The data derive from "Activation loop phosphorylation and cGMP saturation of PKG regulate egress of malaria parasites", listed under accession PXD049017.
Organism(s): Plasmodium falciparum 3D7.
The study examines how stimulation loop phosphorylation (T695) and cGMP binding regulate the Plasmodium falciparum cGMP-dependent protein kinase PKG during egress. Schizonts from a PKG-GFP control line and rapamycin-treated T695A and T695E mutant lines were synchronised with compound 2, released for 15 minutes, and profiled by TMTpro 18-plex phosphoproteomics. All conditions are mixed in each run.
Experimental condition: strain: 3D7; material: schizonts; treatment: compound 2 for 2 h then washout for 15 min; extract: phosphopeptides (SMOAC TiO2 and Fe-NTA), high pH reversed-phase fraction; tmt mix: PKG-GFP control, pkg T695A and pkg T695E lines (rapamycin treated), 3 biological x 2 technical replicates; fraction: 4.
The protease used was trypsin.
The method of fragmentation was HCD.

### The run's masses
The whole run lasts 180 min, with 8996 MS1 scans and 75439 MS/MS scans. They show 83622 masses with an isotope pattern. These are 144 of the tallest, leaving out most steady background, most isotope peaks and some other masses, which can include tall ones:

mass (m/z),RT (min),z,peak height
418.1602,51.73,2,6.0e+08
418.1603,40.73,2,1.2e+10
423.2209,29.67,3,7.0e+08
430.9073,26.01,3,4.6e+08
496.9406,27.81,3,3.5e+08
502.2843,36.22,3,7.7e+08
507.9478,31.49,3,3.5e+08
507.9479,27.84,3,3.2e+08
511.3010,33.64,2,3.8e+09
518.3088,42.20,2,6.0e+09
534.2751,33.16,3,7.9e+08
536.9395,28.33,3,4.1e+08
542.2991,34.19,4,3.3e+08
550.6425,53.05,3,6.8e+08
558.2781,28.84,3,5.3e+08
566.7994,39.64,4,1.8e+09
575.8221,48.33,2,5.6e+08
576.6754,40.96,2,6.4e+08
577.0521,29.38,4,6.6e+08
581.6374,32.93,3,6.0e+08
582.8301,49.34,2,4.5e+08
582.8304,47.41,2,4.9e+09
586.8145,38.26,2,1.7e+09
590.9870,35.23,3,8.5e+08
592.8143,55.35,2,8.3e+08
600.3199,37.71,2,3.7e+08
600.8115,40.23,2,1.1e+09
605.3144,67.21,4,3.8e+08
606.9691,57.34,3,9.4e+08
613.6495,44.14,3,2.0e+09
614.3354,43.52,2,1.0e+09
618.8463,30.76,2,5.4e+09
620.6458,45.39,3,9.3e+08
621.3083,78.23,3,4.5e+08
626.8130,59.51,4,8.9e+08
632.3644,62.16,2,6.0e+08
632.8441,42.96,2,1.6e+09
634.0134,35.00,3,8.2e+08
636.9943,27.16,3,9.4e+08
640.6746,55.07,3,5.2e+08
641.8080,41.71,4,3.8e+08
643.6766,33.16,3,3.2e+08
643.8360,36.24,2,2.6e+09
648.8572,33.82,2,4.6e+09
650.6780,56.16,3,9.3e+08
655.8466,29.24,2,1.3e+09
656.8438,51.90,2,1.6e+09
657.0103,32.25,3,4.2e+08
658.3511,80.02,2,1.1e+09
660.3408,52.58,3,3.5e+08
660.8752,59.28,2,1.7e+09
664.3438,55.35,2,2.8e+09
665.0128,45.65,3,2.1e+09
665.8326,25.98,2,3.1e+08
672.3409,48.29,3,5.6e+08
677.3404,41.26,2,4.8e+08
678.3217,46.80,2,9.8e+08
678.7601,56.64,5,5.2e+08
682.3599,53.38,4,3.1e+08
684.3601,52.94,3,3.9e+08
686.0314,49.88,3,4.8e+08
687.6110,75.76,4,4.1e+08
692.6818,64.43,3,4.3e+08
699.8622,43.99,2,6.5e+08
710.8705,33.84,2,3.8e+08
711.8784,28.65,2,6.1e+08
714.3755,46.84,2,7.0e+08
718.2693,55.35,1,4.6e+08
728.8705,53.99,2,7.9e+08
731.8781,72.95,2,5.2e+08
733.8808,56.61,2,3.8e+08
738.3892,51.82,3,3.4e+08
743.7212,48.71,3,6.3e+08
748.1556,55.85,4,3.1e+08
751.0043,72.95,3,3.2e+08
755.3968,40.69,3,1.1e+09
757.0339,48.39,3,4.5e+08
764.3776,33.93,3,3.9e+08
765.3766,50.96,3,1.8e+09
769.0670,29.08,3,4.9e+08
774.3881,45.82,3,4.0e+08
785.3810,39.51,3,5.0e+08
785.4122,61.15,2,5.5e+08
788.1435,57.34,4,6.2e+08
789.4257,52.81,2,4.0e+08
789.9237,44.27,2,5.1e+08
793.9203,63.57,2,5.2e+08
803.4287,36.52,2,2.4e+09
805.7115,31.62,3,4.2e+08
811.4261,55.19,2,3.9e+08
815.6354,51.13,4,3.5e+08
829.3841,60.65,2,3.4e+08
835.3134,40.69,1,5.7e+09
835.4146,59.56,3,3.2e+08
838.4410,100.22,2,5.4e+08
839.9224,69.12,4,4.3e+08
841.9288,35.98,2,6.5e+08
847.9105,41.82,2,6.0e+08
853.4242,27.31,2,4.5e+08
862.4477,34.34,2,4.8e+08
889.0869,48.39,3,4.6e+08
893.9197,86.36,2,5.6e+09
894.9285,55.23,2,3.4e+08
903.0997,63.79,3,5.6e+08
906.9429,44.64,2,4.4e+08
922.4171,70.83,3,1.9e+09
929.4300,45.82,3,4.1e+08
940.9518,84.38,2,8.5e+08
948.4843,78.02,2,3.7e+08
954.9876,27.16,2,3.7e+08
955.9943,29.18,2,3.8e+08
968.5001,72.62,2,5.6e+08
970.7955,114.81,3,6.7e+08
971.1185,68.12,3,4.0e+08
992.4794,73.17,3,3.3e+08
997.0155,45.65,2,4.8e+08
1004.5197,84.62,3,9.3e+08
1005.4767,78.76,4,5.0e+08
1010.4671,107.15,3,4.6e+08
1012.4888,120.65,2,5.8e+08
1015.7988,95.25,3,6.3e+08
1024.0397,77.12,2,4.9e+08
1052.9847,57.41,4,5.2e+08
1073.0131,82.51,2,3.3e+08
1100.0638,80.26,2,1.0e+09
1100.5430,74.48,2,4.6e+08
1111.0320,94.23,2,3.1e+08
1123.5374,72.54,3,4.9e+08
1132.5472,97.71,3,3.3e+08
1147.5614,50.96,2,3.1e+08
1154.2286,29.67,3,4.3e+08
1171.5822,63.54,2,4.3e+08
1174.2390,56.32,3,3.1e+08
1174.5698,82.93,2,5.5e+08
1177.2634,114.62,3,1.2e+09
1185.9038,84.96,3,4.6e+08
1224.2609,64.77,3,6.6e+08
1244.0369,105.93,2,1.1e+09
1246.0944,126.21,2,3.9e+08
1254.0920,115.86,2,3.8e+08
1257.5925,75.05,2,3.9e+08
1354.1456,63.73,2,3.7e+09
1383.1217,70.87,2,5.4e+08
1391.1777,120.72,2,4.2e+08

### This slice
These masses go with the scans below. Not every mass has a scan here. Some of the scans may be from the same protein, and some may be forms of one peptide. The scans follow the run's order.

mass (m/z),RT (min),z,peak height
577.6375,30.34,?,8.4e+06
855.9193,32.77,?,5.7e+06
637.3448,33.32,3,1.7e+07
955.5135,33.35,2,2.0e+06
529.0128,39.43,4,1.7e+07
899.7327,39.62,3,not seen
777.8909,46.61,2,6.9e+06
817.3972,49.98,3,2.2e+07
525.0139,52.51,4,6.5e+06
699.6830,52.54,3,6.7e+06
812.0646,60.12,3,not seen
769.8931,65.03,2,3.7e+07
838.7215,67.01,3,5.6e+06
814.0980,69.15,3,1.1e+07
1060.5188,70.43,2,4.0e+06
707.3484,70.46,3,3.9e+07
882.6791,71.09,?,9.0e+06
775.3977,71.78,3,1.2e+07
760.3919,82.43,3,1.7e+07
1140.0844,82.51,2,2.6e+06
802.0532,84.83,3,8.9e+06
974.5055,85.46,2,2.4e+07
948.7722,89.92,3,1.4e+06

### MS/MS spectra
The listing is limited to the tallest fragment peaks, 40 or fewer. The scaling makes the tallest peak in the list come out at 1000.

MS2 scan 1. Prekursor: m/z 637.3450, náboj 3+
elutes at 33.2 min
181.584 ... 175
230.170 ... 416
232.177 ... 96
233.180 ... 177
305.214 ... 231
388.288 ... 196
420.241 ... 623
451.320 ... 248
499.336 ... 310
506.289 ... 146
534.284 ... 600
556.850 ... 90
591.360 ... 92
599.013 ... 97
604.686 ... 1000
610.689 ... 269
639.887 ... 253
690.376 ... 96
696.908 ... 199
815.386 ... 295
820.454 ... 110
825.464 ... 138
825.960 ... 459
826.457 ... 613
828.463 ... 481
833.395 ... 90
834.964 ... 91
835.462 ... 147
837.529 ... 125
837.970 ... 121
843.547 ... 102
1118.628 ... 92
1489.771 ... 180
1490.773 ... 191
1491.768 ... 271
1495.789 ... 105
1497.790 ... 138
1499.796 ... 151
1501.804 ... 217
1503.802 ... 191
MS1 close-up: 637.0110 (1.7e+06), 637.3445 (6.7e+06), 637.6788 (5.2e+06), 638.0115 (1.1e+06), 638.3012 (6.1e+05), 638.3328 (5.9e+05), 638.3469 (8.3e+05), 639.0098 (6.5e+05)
Assignments: y1+ +K(tmtpro) 451.320 | y3++ +NK(tmtpro) 499.336 | y4++ +D 556.850 | b1+ +(tmtpro)-D 420.241 | b2+ +N 534.284 | y5-H3PO4++ 591.360 | y6-H3PO4++ 639.887 | y7-H3PO4++ 696.908 | b5-H3PO4+ 815.386 | a2+ 506.289 | p-H3PO4+++ 604.686 | cleaved tag 305.214
Possible sequences:
#1 (tmtpro)-DNPS(ph)DNK(tmtpro)K(tmtpro) (prob. 0.99)

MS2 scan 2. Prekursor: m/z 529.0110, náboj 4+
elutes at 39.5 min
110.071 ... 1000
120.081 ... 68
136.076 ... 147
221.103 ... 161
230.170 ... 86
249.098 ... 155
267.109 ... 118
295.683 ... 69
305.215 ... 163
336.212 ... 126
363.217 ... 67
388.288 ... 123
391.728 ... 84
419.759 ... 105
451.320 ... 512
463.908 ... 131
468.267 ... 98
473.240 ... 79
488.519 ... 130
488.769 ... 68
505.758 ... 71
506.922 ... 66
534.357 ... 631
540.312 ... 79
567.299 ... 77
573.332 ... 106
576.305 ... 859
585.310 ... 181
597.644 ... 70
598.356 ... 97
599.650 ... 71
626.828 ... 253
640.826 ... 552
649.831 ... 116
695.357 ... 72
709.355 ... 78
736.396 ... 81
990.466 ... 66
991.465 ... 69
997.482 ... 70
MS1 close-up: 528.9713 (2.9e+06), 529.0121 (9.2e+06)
Assignments: y1+ +K(tmtpro) 451.320 | y2+ +M(ox) 598.356 | b2++ +(tmtpro)-RE 295.683 | y2-CH4SO+ 534.357 | b2-NH3+ 573.332 | b3-NH3+ 736.396 | b5-H3PO4++ 468.267 | b7-H3PO4++ 576.305 | b8-H3PO4++ 640.826 | b9-H3PO4++ 709.355 | int(EH-H2O) 249.098 | int(EH) 267.109 | H immonium 110.071 | Y immonium 136.076 | cleaved tag 305.215
Possible sequences:
#1 (tmtpro)-REYIS(ph)TDEHM(ox)K(tmtpro) (prob. 0.95)
#2 (tmtpro)-REYIST(ph)DEHM(ox)K(tmtpro) (prob. 0.05)
Same sequence; the site is what is uncertain.

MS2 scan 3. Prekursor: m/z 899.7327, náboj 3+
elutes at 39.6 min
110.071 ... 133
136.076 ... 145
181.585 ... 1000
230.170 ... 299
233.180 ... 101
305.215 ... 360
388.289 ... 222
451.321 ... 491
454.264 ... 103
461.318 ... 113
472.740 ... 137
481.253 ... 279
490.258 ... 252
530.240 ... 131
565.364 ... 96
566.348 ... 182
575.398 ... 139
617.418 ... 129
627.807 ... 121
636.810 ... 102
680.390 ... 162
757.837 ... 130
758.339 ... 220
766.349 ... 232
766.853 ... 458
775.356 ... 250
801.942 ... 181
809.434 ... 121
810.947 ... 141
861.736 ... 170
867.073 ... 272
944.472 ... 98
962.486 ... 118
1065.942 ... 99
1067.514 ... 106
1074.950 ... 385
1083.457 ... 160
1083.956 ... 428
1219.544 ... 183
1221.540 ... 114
Assignments: y1+ +K(tmtpro) 451.321 | y2+ +D 566.348 | y3+ +N 680.390 | y4+ +E 809.434 | y6+ +EE 1067.514 | b1+ +(tmtpro)-R 461.318 | b2+ +R 617.418 | b5++ +S(ph)C(cam)D 530.240 | b5-H3PO4++ 481.253 | b9-H3PO4++ 766.349 | Y immonium 136.076 | cleaved tag 305.215 | b9-H3PO4++ isotope 766.853
Possible sequences:
#1 (tmtpro)-RRS(ph)C(cam)DYEYDEEENDK(tmtpro) picked at isotope +1 (prob. 0.95)

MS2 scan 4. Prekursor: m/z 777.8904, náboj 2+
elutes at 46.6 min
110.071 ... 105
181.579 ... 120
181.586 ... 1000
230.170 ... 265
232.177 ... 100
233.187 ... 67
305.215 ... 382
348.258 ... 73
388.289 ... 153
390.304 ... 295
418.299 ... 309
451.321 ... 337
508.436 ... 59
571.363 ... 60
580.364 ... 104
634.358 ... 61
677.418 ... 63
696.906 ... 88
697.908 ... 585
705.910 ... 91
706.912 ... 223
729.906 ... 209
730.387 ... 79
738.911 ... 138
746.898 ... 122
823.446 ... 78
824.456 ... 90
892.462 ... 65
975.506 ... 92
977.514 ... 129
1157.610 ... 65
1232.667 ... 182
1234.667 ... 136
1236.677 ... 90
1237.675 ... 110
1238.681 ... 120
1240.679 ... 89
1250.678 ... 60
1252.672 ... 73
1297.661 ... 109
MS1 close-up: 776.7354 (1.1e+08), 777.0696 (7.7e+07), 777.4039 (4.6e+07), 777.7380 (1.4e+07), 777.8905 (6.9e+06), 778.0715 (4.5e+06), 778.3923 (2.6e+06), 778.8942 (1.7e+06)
Assignments: y1+ +K(tmtpro) 451.321 | y2+ +E 580.364 | y5+ +GGE 823.446 | b1+ +(tmtpro)-I 418.299 | y6-H3PO4+ 892.462 | b3-H3PO4+ 634.358 | a1+ 390.304 | cleaved tag 305.215
Possible sequences:
#1 (tmtpro)-IM(ox)S(ph)GGEEK(tmtpro) (prob. 0.99)

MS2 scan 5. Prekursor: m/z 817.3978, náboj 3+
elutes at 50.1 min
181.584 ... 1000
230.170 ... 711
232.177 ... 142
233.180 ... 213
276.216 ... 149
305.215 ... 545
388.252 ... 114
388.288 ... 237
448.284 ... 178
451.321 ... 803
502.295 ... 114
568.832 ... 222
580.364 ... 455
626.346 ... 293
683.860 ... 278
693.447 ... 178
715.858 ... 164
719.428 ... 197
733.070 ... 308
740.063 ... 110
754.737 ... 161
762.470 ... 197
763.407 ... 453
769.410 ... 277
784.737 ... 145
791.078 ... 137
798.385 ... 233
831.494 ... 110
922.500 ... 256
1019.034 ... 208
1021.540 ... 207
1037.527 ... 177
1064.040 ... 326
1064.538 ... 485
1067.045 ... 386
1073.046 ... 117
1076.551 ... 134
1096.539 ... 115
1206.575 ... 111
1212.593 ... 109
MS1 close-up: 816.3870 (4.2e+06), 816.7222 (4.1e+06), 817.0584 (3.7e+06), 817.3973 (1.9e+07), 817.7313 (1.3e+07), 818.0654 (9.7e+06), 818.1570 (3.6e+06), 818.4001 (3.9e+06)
Assignments: y1+ +K(tmtpro) 451.321 | y2+ +E 580.364 | y3+ +I 693.447 | b7++ 715.858 | y4-H3PO4+ 762.470 | y5-H3PO4+ 922.500 | y6-H3PO4+ 1037.527 | b2-CH4SO+ 502.295 | p-H3PO4+++ 784.737 | cleaved tag 305.215
Possible sequences:
#1 (tmtpro)-M(ox)NSK(tmtpro)DDDC(cam)S(ph)IEK(tmtpro) (prob. 0.99)

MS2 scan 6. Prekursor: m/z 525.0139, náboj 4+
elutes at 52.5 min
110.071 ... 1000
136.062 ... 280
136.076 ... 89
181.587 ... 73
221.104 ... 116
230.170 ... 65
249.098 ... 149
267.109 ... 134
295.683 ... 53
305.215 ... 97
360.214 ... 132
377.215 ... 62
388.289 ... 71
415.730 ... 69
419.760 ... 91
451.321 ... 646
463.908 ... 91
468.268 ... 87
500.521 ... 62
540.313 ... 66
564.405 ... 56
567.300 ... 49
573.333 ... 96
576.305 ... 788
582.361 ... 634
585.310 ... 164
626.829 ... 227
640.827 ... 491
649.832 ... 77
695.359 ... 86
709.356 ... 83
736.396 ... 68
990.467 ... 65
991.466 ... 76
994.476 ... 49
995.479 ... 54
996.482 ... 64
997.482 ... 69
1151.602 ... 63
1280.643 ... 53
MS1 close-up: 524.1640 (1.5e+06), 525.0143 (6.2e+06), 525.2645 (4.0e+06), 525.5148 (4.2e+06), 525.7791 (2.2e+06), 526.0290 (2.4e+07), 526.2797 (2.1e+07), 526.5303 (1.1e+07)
Compared with scan 2, the neutral mass is about 15.99 Da lighter. The peaks in common include scan 2's b2++ and y1+. Shifted by that mass: scan 2's y2+ to 582.361.
Assignments: y1+ +K(tmtpro) 451.321 | y2+ +M 582.361 | y3++ +H 360.214 | b2++ +(tmtpro)-RE 295.683 | b3++ +Y 377.215 | y4-H2O++ 415.730 | b2-NH3+ 573.333 | b3-NH3+ 736.396 | b5-H3PO4++ 468.268 | b7-H3PO4+ 1151.602 | b7-H3PO4++ 576.305 | b8-H3PO4+ 1280.643 | b8-H3PO4++ 640.827 | b9-H3PO4++ 709.356 | p-H3PO4++++ 500.521 | int(EH-H2O) 249.098 | int(EH) 267.109 | H immonium 110.071 | Y immonium 136.076 | cleaved tag 305.215
Possible sequences:
#1 (tmtpro)-REYIS(ph)TDEHMK(tmtpro) (prob. 0.95)
#2 (tmtpro)-REYIST(ph)DEHMK(tmtpro) (prob. 0.05)
Same sequence; the site is what is uncertain.

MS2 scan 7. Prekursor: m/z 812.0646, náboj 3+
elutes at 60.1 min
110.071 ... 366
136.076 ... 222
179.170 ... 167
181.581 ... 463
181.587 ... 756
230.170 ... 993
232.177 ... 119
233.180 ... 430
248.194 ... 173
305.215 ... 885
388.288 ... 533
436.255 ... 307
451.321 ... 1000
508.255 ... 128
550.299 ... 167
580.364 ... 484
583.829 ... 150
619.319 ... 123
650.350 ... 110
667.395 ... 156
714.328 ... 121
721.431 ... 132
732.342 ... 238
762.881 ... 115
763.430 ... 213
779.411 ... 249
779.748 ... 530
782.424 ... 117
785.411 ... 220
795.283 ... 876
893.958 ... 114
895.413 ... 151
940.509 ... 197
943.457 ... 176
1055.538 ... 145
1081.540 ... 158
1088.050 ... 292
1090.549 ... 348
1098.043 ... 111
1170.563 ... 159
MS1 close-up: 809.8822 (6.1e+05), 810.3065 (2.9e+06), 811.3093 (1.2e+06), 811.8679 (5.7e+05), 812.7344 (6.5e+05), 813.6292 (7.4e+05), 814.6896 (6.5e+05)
Assignments: y1+ +K(tmtpro) 451.321 | y2+ +E 580.364 | y5+ +C(cam)SI 940.509 | y6+ +D 1055.538 | y7+ +D 1170.563 | b1+ +(tmtpro)-M 436.255 | b2+ +N 550.299 | y10-H3PO4++ 893.958 | b3-H3PO4+ 619.319 | b5-H3PO4++ 583.829 | b11-H3PO4++ 943.457 | p-H3PO4+++ 779.411 | cleaved tag 305.215 | p-H3PO4+++ isotope 779.748
Possible sequences:
#1 (tmtpro)-MNS(ph)K(tmtpro)DDDC(cam)SIEK(tmtpro) (prob. 0.99)

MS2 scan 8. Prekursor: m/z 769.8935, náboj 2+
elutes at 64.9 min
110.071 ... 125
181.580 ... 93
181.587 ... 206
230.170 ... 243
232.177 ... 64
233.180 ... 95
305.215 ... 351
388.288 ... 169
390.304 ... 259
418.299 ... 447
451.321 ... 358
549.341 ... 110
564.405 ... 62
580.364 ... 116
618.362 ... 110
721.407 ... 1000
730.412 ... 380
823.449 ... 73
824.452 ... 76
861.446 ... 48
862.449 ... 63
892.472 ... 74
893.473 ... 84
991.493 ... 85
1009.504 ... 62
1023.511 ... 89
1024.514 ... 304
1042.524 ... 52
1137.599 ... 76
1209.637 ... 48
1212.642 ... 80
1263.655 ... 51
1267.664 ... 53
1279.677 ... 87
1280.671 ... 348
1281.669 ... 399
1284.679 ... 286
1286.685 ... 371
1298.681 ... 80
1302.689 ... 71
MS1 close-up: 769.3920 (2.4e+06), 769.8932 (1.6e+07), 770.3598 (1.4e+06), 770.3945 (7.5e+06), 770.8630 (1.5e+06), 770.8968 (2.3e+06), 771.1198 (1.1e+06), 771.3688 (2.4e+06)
Against scan 4, this peptide measures about 15.99 Da lighter. Shared peaks include scan 4's b1+, y1+, y2+ and y5+.
Assignments: y1+ +K(tmtpro) 451.321 | y2+ +E 580.364 | y5+ +GGE 823.449 | b1+ +(tmtpro)-I 418.299 | b2+ +M 549.341 | y6-H3PO4+ 892.472 | y7-H3PO4+ 1023.511 | b3-H3PO4+ 618.362 | b6-H3PO4+ 861.446 | a1+ 390.304 | cleaved tag 305.215 | y5+ isotope 824.452 | y6-H3PO4+ isotope 893.473
Possible sequences:
#1 (tmtpro)-IMS(ph)GGEEK(tmtpro) (prob. 0.99)

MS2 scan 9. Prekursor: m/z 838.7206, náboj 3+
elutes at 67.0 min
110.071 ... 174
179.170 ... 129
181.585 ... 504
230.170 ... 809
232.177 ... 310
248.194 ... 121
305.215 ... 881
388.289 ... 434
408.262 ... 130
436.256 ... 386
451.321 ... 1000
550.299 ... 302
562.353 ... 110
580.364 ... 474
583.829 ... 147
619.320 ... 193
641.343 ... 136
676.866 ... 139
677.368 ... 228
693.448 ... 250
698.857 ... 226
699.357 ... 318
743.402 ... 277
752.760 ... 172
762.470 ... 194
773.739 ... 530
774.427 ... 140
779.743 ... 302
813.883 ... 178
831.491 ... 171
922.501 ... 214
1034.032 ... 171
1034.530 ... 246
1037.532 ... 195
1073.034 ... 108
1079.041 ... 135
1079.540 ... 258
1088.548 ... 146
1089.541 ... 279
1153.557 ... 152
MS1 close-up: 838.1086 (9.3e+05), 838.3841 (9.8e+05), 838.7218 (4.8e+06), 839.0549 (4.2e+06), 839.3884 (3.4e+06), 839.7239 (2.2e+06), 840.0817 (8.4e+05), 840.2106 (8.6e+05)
Relative to scan 7, the neutral mass is about 79.97 Da heavier. Recurring here: that scan's b1+, b2+, y1+ and y2+.
Assignments: y1+ +K(tmtpro) 451.321 | y2+ +E 580.364 | y3+ +I 693.448 | b1+ +(tmtpro)-M 436.256 | b2+ +N 550.299 | y2-H2O+ 562.353 | y4-H3PO4+ 762.470 | y5-H3PO4+ 922.501 | y6-H3PO4+ 1037.532 | b3-H3PO4+ 619.320 | b5-H3PO4++ 583.829 | b6-H3PO4++ 641.343 | b7-H3PO4++ 698.857 | a1+ 408.262 | cleaved tag 305.215 | b7-H3PO4++ isotope 699.357
Possible sequences:
#1 (tmtpro)-MNS(ph)K(tmtpro)DDDC(cam)S(ph)IEK(tmtpro) (prob. 0.99)

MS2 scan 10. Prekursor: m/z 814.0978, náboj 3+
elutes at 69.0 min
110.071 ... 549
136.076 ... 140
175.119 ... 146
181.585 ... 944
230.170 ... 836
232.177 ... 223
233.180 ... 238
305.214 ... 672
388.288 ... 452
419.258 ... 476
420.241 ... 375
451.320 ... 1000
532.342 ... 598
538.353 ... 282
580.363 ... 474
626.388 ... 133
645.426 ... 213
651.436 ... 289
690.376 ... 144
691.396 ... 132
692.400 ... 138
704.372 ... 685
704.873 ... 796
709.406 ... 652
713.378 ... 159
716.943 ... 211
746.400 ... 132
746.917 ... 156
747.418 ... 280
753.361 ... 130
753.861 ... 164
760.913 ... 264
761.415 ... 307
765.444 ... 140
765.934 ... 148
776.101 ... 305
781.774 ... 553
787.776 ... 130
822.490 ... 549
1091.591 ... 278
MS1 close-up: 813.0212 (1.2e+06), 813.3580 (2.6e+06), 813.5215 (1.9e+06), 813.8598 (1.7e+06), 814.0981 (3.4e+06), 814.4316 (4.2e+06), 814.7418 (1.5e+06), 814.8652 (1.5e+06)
Assignments: y1+ +K(tmtpro) 451.320 | y2+ +E 580.363 | y3+ +E 709.406 | y4+ +I 822.490 | b1+ +(tmtpro)-D 420.241 | b7++ 753.361 | y3-H2O+ 691.396 | b7-H3PO4++ 704.372 | b8-H3PO4++ 760.913 | cleaved tag 305.214 | b7-H3PO4++ isotope 704.873 | b7++ isotope 753.861 | b8-H3PO4++ isotope 761.415
Possible sequences:
#1 (tmtpro)-DK(tmtpro)EES(ph)NNIIEEK(tmtpro) (prob. 0.99)

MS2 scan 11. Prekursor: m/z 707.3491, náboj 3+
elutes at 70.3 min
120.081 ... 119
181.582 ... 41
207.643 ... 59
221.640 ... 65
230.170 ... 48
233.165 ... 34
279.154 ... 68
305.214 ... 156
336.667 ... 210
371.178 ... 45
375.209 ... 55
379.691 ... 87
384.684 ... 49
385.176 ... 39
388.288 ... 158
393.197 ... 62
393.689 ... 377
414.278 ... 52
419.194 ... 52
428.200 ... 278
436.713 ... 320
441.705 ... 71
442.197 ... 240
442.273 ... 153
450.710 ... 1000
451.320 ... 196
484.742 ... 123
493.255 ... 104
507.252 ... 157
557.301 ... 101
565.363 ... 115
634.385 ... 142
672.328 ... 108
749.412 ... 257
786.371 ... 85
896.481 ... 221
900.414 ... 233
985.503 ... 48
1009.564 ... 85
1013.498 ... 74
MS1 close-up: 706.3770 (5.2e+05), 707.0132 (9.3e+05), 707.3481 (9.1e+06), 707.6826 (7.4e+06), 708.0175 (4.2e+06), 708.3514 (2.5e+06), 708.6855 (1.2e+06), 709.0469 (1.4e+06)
Assignments: y1+ +K(tmtpro) 451.320 | y2+ +N 565.363 | b1+ +(tmtpro)-H 442.273 | b1++ 221.640 | b2+ +D 557.301 | b2++ 279.154 | b3+ +D 672.328 | b3++ 336.667 | b4+ +N 786.371 | b4++ 393.689 | b5+ +N 900.414 | b5++ 450.710 | b6+ +I 1013.498 | b6++ 507.252 | y3-H3PO4+ 634.385 | y4-H3PO4+ 749.412 | y4-H3PO4++ 375.209 | y5-H3PO4+ 896.481 | y6-H3PO4+ 1009.564 | b4-H2O++ 384.684 | b4-NH3++ 385.176 | b5-H2O++ 441.705 | b5-NH3++ 442.197 | a1+ 414.278 | a6+ 985.503 | F immonium 120.081 | cleaved tag 305.214
Possible sequences:
#1 (tmtpro)-HDDNNIIFDS(ph)NK(tmtpro) (prob. 0.99)

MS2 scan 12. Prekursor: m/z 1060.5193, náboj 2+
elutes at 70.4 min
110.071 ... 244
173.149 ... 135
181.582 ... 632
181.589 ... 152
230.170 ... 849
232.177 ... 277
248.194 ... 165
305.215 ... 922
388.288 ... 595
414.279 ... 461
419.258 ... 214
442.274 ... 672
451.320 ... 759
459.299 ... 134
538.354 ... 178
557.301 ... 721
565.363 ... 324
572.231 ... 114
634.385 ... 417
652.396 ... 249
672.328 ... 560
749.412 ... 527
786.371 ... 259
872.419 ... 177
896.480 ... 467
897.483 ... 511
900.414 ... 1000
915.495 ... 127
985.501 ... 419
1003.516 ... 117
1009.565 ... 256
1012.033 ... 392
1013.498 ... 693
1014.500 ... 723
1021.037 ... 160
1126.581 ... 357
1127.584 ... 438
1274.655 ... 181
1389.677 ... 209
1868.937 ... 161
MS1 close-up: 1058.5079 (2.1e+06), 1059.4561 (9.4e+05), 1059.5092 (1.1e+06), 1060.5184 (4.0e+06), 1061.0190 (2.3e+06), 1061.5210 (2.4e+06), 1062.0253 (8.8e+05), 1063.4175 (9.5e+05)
The same neutral mass as scan 11, in a different charge state and at about the same time. The peaks in common include scan 11's b1+, b2+, b3+, b4+, b5+, b6+, y1+ and y2+.
Assignments: y1+ +K(tmtpro) 451.320 | y2+ +N 565.363 | b1+ +(tmtpro)-H 442.274 | b2+ +D 557.301 | b3+ +D 672.328 | b4+ +N 786.371 | b5+ +N 900.414 | b6+ +I 1013.498 | b7+ +I 1126.581 | y3-H3PO4+ 634.385 | y4-H3PO4+ 749.412 | y5-H3PO4+ 896.480 | y6-H3PO4+ 1009.565 | a1+ 414.279 | a5+ 872.419 | a6+ 985.501 | H immonium 110.071 | cleaved tag 305.215 | y5-H3PO4+ isotope 897.483 | b6+ isotope 1014.500 | b7+ isotope 1127.584
Possible sequences:
#1 (tmtpro)-HDDNNIIFDS(ph)NK(tmtpro) (prob. 0.99)

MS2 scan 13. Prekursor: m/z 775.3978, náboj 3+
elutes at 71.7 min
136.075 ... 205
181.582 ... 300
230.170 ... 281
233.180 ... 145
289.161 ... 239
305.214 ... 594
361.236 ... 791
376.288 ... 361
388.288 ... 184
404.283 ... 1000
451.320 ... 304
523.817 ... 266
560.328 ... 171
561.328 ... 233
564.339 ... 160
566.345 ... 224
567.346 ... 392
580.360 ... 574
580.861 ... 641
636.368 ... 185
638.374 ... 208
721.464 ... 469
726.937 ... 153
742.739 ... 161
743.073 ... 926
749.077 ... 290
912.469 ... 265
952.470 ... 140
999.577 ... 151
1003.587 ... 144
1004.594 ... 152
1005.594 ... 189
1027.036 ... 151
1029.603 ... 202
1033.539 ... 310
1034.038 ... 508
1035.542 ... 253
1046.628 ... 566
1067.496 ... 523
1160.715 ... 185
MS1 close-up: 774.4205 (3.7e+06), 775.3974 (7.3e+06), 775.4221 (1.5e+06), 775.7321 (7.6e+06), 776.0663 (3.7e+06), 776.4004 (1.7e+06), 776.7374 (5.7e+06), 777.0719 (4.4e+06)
Assignments: y1+ +K(tmtpro) 451.320 | y3+ +NR 721.464 | y3++ 361.236 | y6+ +PLD 1046.628 | y6++ 523.817 | y7++ +I 580.360 | b1+ +(tmtpro)-V 404.283 | b2+ +Y 567.346 | y6-NH3+ 1029.603 | b3-H3PO4+ 636.368 | b6-H3PO4+ 952.470 | b7-H3PO4+ 1067.496 | a1+ 376.288 | p-H3PO4+++ 742.739 | Y immonium 136.075 | cleaved tag 305.214 | y7++ isotope 580.861
Possible sequences:
#1 (tmtpro)-VYS(ph)SNDDIPLDNRK(tmtpro) (prob. 0.70)
#2 (tmtpro)-VYSS(ph)NDDIPLDNRK(tmtpro) (prob. 0.30)
Same sequence; the site is what is uncertain.

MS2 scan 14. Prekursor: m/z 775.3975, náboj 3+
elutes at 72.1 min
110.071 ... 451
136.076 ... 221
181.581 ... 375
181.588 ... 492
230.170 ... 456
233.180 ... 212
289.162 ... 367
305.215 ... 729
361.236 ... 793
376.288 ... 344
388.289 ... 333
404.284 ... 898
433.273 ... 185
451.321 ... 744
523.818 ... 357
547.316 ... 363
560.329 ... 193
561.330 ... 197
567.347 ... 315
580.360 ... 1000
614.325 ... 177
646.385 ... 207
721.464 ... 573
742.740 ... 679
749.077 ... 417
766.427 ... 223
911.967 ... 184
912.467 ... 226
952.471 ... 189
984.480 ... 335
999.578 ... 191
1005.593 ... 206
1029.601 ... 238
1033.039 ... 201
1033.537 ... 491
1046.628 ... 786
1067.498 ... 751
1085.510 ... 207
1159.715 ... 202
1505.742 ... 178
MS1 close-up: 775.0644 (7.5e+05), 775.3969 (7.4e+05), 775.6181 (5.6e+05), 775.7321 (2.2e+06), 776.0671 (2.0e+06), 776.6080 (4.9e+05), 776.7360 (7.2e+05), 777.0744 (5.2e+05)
Assignments: y1+ +K(tmtpro) 451.321 | y3+ +NR 721.464 | y3++ 361.236 | y6+ +PLD 1046.628 | y6++ 523.818 | y7+ +I 1159.715 | y7++ 580.360 | b1+ +(tmtpro)-V 404.284 | b2+ +Y 567.347 | y6-NH3+ 1029.601 | y13-H3PO4++ 911.967 | b6-H3PO4+ 952.471 | b7-H3PO4+ 1067.498 | b11-H3PO4+ 1505.742 | a1+ 376.288 | p-H3PO4+++ 742.740 | Y immonium 136.076 | cleaved tag 305.215 | y13-H3PO4++ isotope 912.467
Possible sequences:
#1 (tmtpro)-VYS(ph)SNDDIPLDNRK(tmtpro) (prob. 0.55)
#2 (tmtpro)-VYSS(ph)NDDIPLDNRK(tmtpro) (prob. 0.45)
Same sequence; the site is what is uncertain.

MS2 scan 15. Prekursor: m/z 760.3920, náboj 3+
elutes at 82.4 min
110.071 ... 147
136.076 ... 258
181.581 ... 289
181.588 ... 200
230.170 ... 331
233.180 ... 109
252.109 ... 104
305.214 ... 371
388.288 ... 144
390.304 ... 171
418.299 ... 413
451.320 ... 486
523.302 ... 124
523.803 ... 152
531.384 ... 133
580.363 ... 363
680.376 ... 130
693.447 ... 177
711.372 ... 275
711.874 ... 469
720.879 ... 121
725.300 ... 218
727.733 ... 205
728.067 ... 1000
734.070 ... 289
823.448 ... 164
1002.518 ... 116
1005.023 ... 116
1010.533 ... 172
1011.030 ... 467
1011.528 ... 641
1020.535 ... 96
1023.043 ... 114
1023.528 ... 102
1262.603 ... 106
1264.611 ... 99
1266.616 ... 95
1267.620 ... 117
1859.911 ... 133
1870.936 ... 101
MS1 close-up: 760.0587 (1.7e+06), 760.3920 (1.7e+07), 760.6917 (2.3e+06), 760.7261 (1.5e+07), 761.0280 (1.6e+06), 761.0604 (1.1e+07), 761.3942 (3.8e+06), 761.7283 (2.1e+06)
Relative to scan 8, this peptide measures about 740.38 Da heavier. Shared peaks include scan 8's b1+, y1+, y2+ and y5+.
Assignments: y1+ +K(tmtpro) 451.320 | y2+ +E 580.363 | y5+ +GGE 823.448 | b1+ +(tmtpro)-I 418.299 | b2+ +I 531.384 | b6++ 523.302 | y10-H3PO4++ 711.372 | a1+ 390.304 | p-H3PO4+++ 727.733 | cleaved tag 305.214 | b6++ isotope 523.803 | y10-H3PO4++ isotope 711.874
Possible sequences:
#1 (tmtpro)-IINDERIMS(ph)GGEEK(tmtpro) (prob. 0.99)

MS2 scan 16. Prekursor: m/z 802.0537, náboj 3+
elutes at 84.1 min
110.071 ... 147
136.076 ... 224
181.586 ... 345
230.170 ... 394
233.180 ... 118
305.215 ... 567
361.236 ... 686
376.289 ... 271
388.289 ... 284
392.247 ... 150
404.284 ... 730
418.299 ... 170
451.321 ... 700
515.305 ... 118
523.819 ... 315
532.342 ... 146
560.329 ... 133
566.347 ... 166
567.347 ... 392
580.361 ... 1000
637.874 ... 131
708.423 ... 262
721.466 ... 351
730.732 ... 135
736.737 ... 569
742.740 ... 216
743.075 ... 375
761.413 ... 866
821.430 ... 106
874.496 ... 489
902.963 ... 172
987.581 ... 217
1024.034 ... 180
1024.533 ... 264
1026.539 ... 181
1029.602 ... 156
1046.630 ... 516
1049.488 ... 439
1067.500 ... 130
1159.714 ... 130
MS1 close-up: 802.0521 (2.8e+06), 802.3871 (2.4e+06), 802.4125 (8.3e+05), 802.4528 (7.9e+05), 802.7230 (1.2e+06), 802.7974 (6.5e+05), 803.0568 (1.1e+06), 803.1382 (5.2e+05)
Assignments: y1+ +K(tmtpro) 451.321 | y3+ +NR 721.466 | y3++ 361.236 | y6+ +PLD 1046.630 | y6++ 523.819 | y7+ +I 1159.714 | y7++ 580.361 | y8++ +D 637.874 | b1+ +(tmtpro)-V 404.284 | b2+ +Y 567.347 | y6-NH3+ 1029.602 | y6-NH3++ 515.305 | a1+ 376.289 | Y immonium 136.076 | cleaved tag 305.215
Possible sequences:
#1 (tmtpro)-VYS(ph)S(ph)NDDIPLDNRK(tmtpro) (prob. 0.95)

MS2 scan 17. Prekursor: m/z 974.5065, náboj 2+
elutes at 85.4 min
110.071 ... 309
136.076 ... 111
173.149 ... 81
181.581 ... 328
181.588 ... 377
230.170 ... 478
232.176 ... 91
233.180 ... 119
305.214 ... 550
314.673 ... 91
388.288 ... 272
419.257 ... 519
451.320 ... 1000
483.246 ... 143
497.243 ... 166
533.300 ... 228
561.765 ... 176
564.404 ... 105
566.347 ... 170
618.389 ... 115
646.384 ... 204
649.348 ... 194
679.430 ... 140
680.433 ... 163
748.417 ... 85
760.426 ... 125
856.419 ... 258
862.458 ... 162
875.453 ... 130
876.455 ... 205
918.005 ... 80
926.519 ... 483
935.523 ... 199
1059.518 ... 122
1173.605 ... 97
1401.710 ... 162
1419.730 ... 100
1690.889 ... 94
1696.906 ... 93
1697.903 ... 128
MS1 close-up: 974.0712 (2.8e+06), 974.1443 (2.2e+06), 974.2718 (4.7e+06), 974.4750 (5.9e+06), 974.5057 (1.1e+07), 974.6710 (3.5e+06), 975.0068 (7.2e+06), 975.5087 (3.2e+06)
Assignments: y1+ +K(tmtpro) 451.320 | y2+ +D 566.347 | y3+ +L 679.430 | b1+ +(tmtpro)-N 419.257 | b2+ +N 533.300 | b3+ +L 646.384 | b4+ +N 760.426 | b5+ +D 875.453 | a3+ 618.389 | cleaved tag 305.214
Possible sequences:
#1 (tmtpro)-NNLNDS(ph)NILDK(tmtpro) (prob. 0.99)

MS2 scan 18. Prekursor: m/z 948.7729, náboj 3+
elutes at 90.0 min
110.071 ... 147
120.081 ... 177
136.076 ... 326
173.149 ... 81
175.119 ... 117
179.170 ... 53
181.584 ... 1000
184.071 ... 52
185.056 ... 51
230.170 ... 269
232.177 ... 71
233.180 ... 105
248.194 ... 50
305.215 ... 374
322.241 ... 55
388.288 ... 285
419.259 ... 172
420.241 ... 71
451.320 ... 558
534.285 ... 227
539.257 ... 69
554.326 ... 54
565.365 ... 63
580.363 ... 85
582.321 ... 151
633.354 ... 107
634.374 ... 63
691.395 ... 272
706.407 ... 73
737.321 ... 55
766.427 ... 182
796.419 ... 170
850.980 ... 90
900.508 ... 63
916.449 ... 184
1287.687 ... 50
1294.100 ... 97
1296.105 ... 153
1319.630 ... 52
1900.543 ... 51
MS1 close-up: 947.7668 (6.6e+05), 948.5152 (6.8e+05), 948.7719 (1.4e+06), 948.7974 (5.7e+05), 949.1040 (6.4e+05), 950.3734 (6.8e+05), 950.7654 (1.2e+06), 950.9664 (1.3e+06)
Assignments: y1+ +R 175.119 | y4+ +NYS 539.257 | b1+ +(tmtpro)-N 419.259 | b2+ +D 534.285 | b3+ +V 633.354 | b4+ +Y 796.419 | b8+ 1319.630 | y6-H3PO4+ 737.321 | int(EK(tmtpro)E) 691.395 | F immonium 120.081 | Y immonium 136.076 | cleaved tag 305.215
Possible sequences:
#1 (tmtpro)-NDVYFFNDEK(tmtpro)EES(ph)NYSR (prob. 0.95)

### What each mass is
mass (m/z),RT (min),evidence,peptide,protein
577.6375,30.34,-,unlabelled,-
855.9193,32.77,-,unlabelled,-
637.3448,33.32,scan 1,(tmtpro)-DNPS(ph)DNK(tmtpro)K(tmtpro),"GTPase-activating protein, putative (Q8IM43)"
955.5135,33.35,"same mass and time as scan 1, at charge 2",(tmtpro)-DNPS(ph)DNK(tmtpro)K(tmtpro),"GTPase-activating protein, putative (Q8IM43)"
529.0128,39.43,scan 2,(tmtpro)-REYIS(ph)TDEHM(ox)K(tmtpro) (site uncertain),"GTPase-activating protein, putative (Q8IM43)"
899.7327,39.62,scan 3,(tmtpro)-RRS(ph)C(cam)DYEYDEEENDK(tmtpro) picked at isotope +1,"GTPase-activating protein, putative (Q8IM43)"
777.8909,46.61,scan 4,(tmtpro)-IM(ox)S(ph)GGEEK(tmtpro),"GTPase-activating protein, putative (Q8IM43)"
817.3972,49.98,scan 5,(tmtpro)-M(ox)NSK(tmtpro)DDDC(cam)S(ph)IEK(tmtpro),"GTPase-activating protein, putative (Q8IM43)"
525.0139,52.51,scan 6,(tmtpro)-REYIS(ph)TDEHMK(tmtpro) (site uncertain),"GTPase-activating protein, putative (Q8IM43)"
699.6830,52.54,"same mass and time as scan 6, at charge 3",(tmtpro)-REYIS(ph)TDEHMK(tmtpro) (site uncertain),"GTPase-activating protein, putative (Q8IM43)"
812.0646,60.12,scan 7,(tmtpro)-MNS(ph)K(tmtpro)DDDC(cam)SIEK(tmtpro),"GTPase-activating protein, putative (Q8IM43)"
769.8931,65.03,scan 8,(tmtpro)-IMS(ph)GGEEK(tmtpro),"GTPase-activating protein, putative (Q8IM43)"
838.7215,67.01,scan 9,(tmtpro)-MNS(ph)K(tmtpro)DDDC(cam)S(ph)IEK(tmtpro),"GTPase-activating protein, putative (Q8IM43)"
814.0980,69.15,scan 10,(tmtpro)-DK(tmtpro)EES(ph)NNIIEEK(tmtpro),"GTPase-activating protein, putative (Q8IM43)"
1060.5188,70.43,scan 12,(tmtpro)-HDDNNIIFDS(ph)NK(tmtpro),"GTPase-activating protein, putative (Q8IM43)"
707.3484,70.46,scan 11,(tmtpro)-HDDNNIIFDS(ph)NK(tmtpro),"GTPase-activating protein, putative (Q8IM43)"
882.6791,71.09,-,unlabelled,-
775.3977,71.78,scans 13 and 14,(tmtpro)-VYS(ph)SNDDIPLDNRK(tmtpro) (site uncertain),"GTPase-activating protein, putative (Q8IM43)"
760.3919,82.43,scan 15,(tmtpro)-IINDERIMS(ph)GGEEK(tmtpro),"GTPase-activating protein, putative (Q8IM43)"
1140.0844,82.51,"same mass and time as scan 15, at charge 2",(tmtpro)-IINDERIMS(ph)GGEEK(tmtpro),"GTPase-activating protein, putative (Q8IM43)"
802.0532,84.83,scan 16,(tmtpro)-VYS(ph)S(ph)NDDIPLDNRK(tmtpro),"GTPase-activating protein, putative (Q8IM43)"
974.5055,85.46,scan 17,(tmtpro)-NNLNDS(ph)NILDK(tmtpro),"GTPase-activating protein, putative (Q8IM43)"
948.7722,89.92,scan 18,(tmtpro)-NDVYFFNDEK(tmtpro)EES(ph)NYSR,"GTPase-activating protein, putative (Q8IM43)"

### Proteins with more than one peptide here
- Scans 1, 2, 3, 4, 5, 6, 7, 8, 9, 10, 11, 12, 13, 14, 15, 16, 17 and 18: 11 peptides of GTPase-activating protein, putative (PF3D7_1405100, Q8IM43). These scans cover residues 2-15, 32-60, 72-82, 110-121, 255-265, 538-554, 695-706, 744-751 and 1146-1157 of its 1157 residues.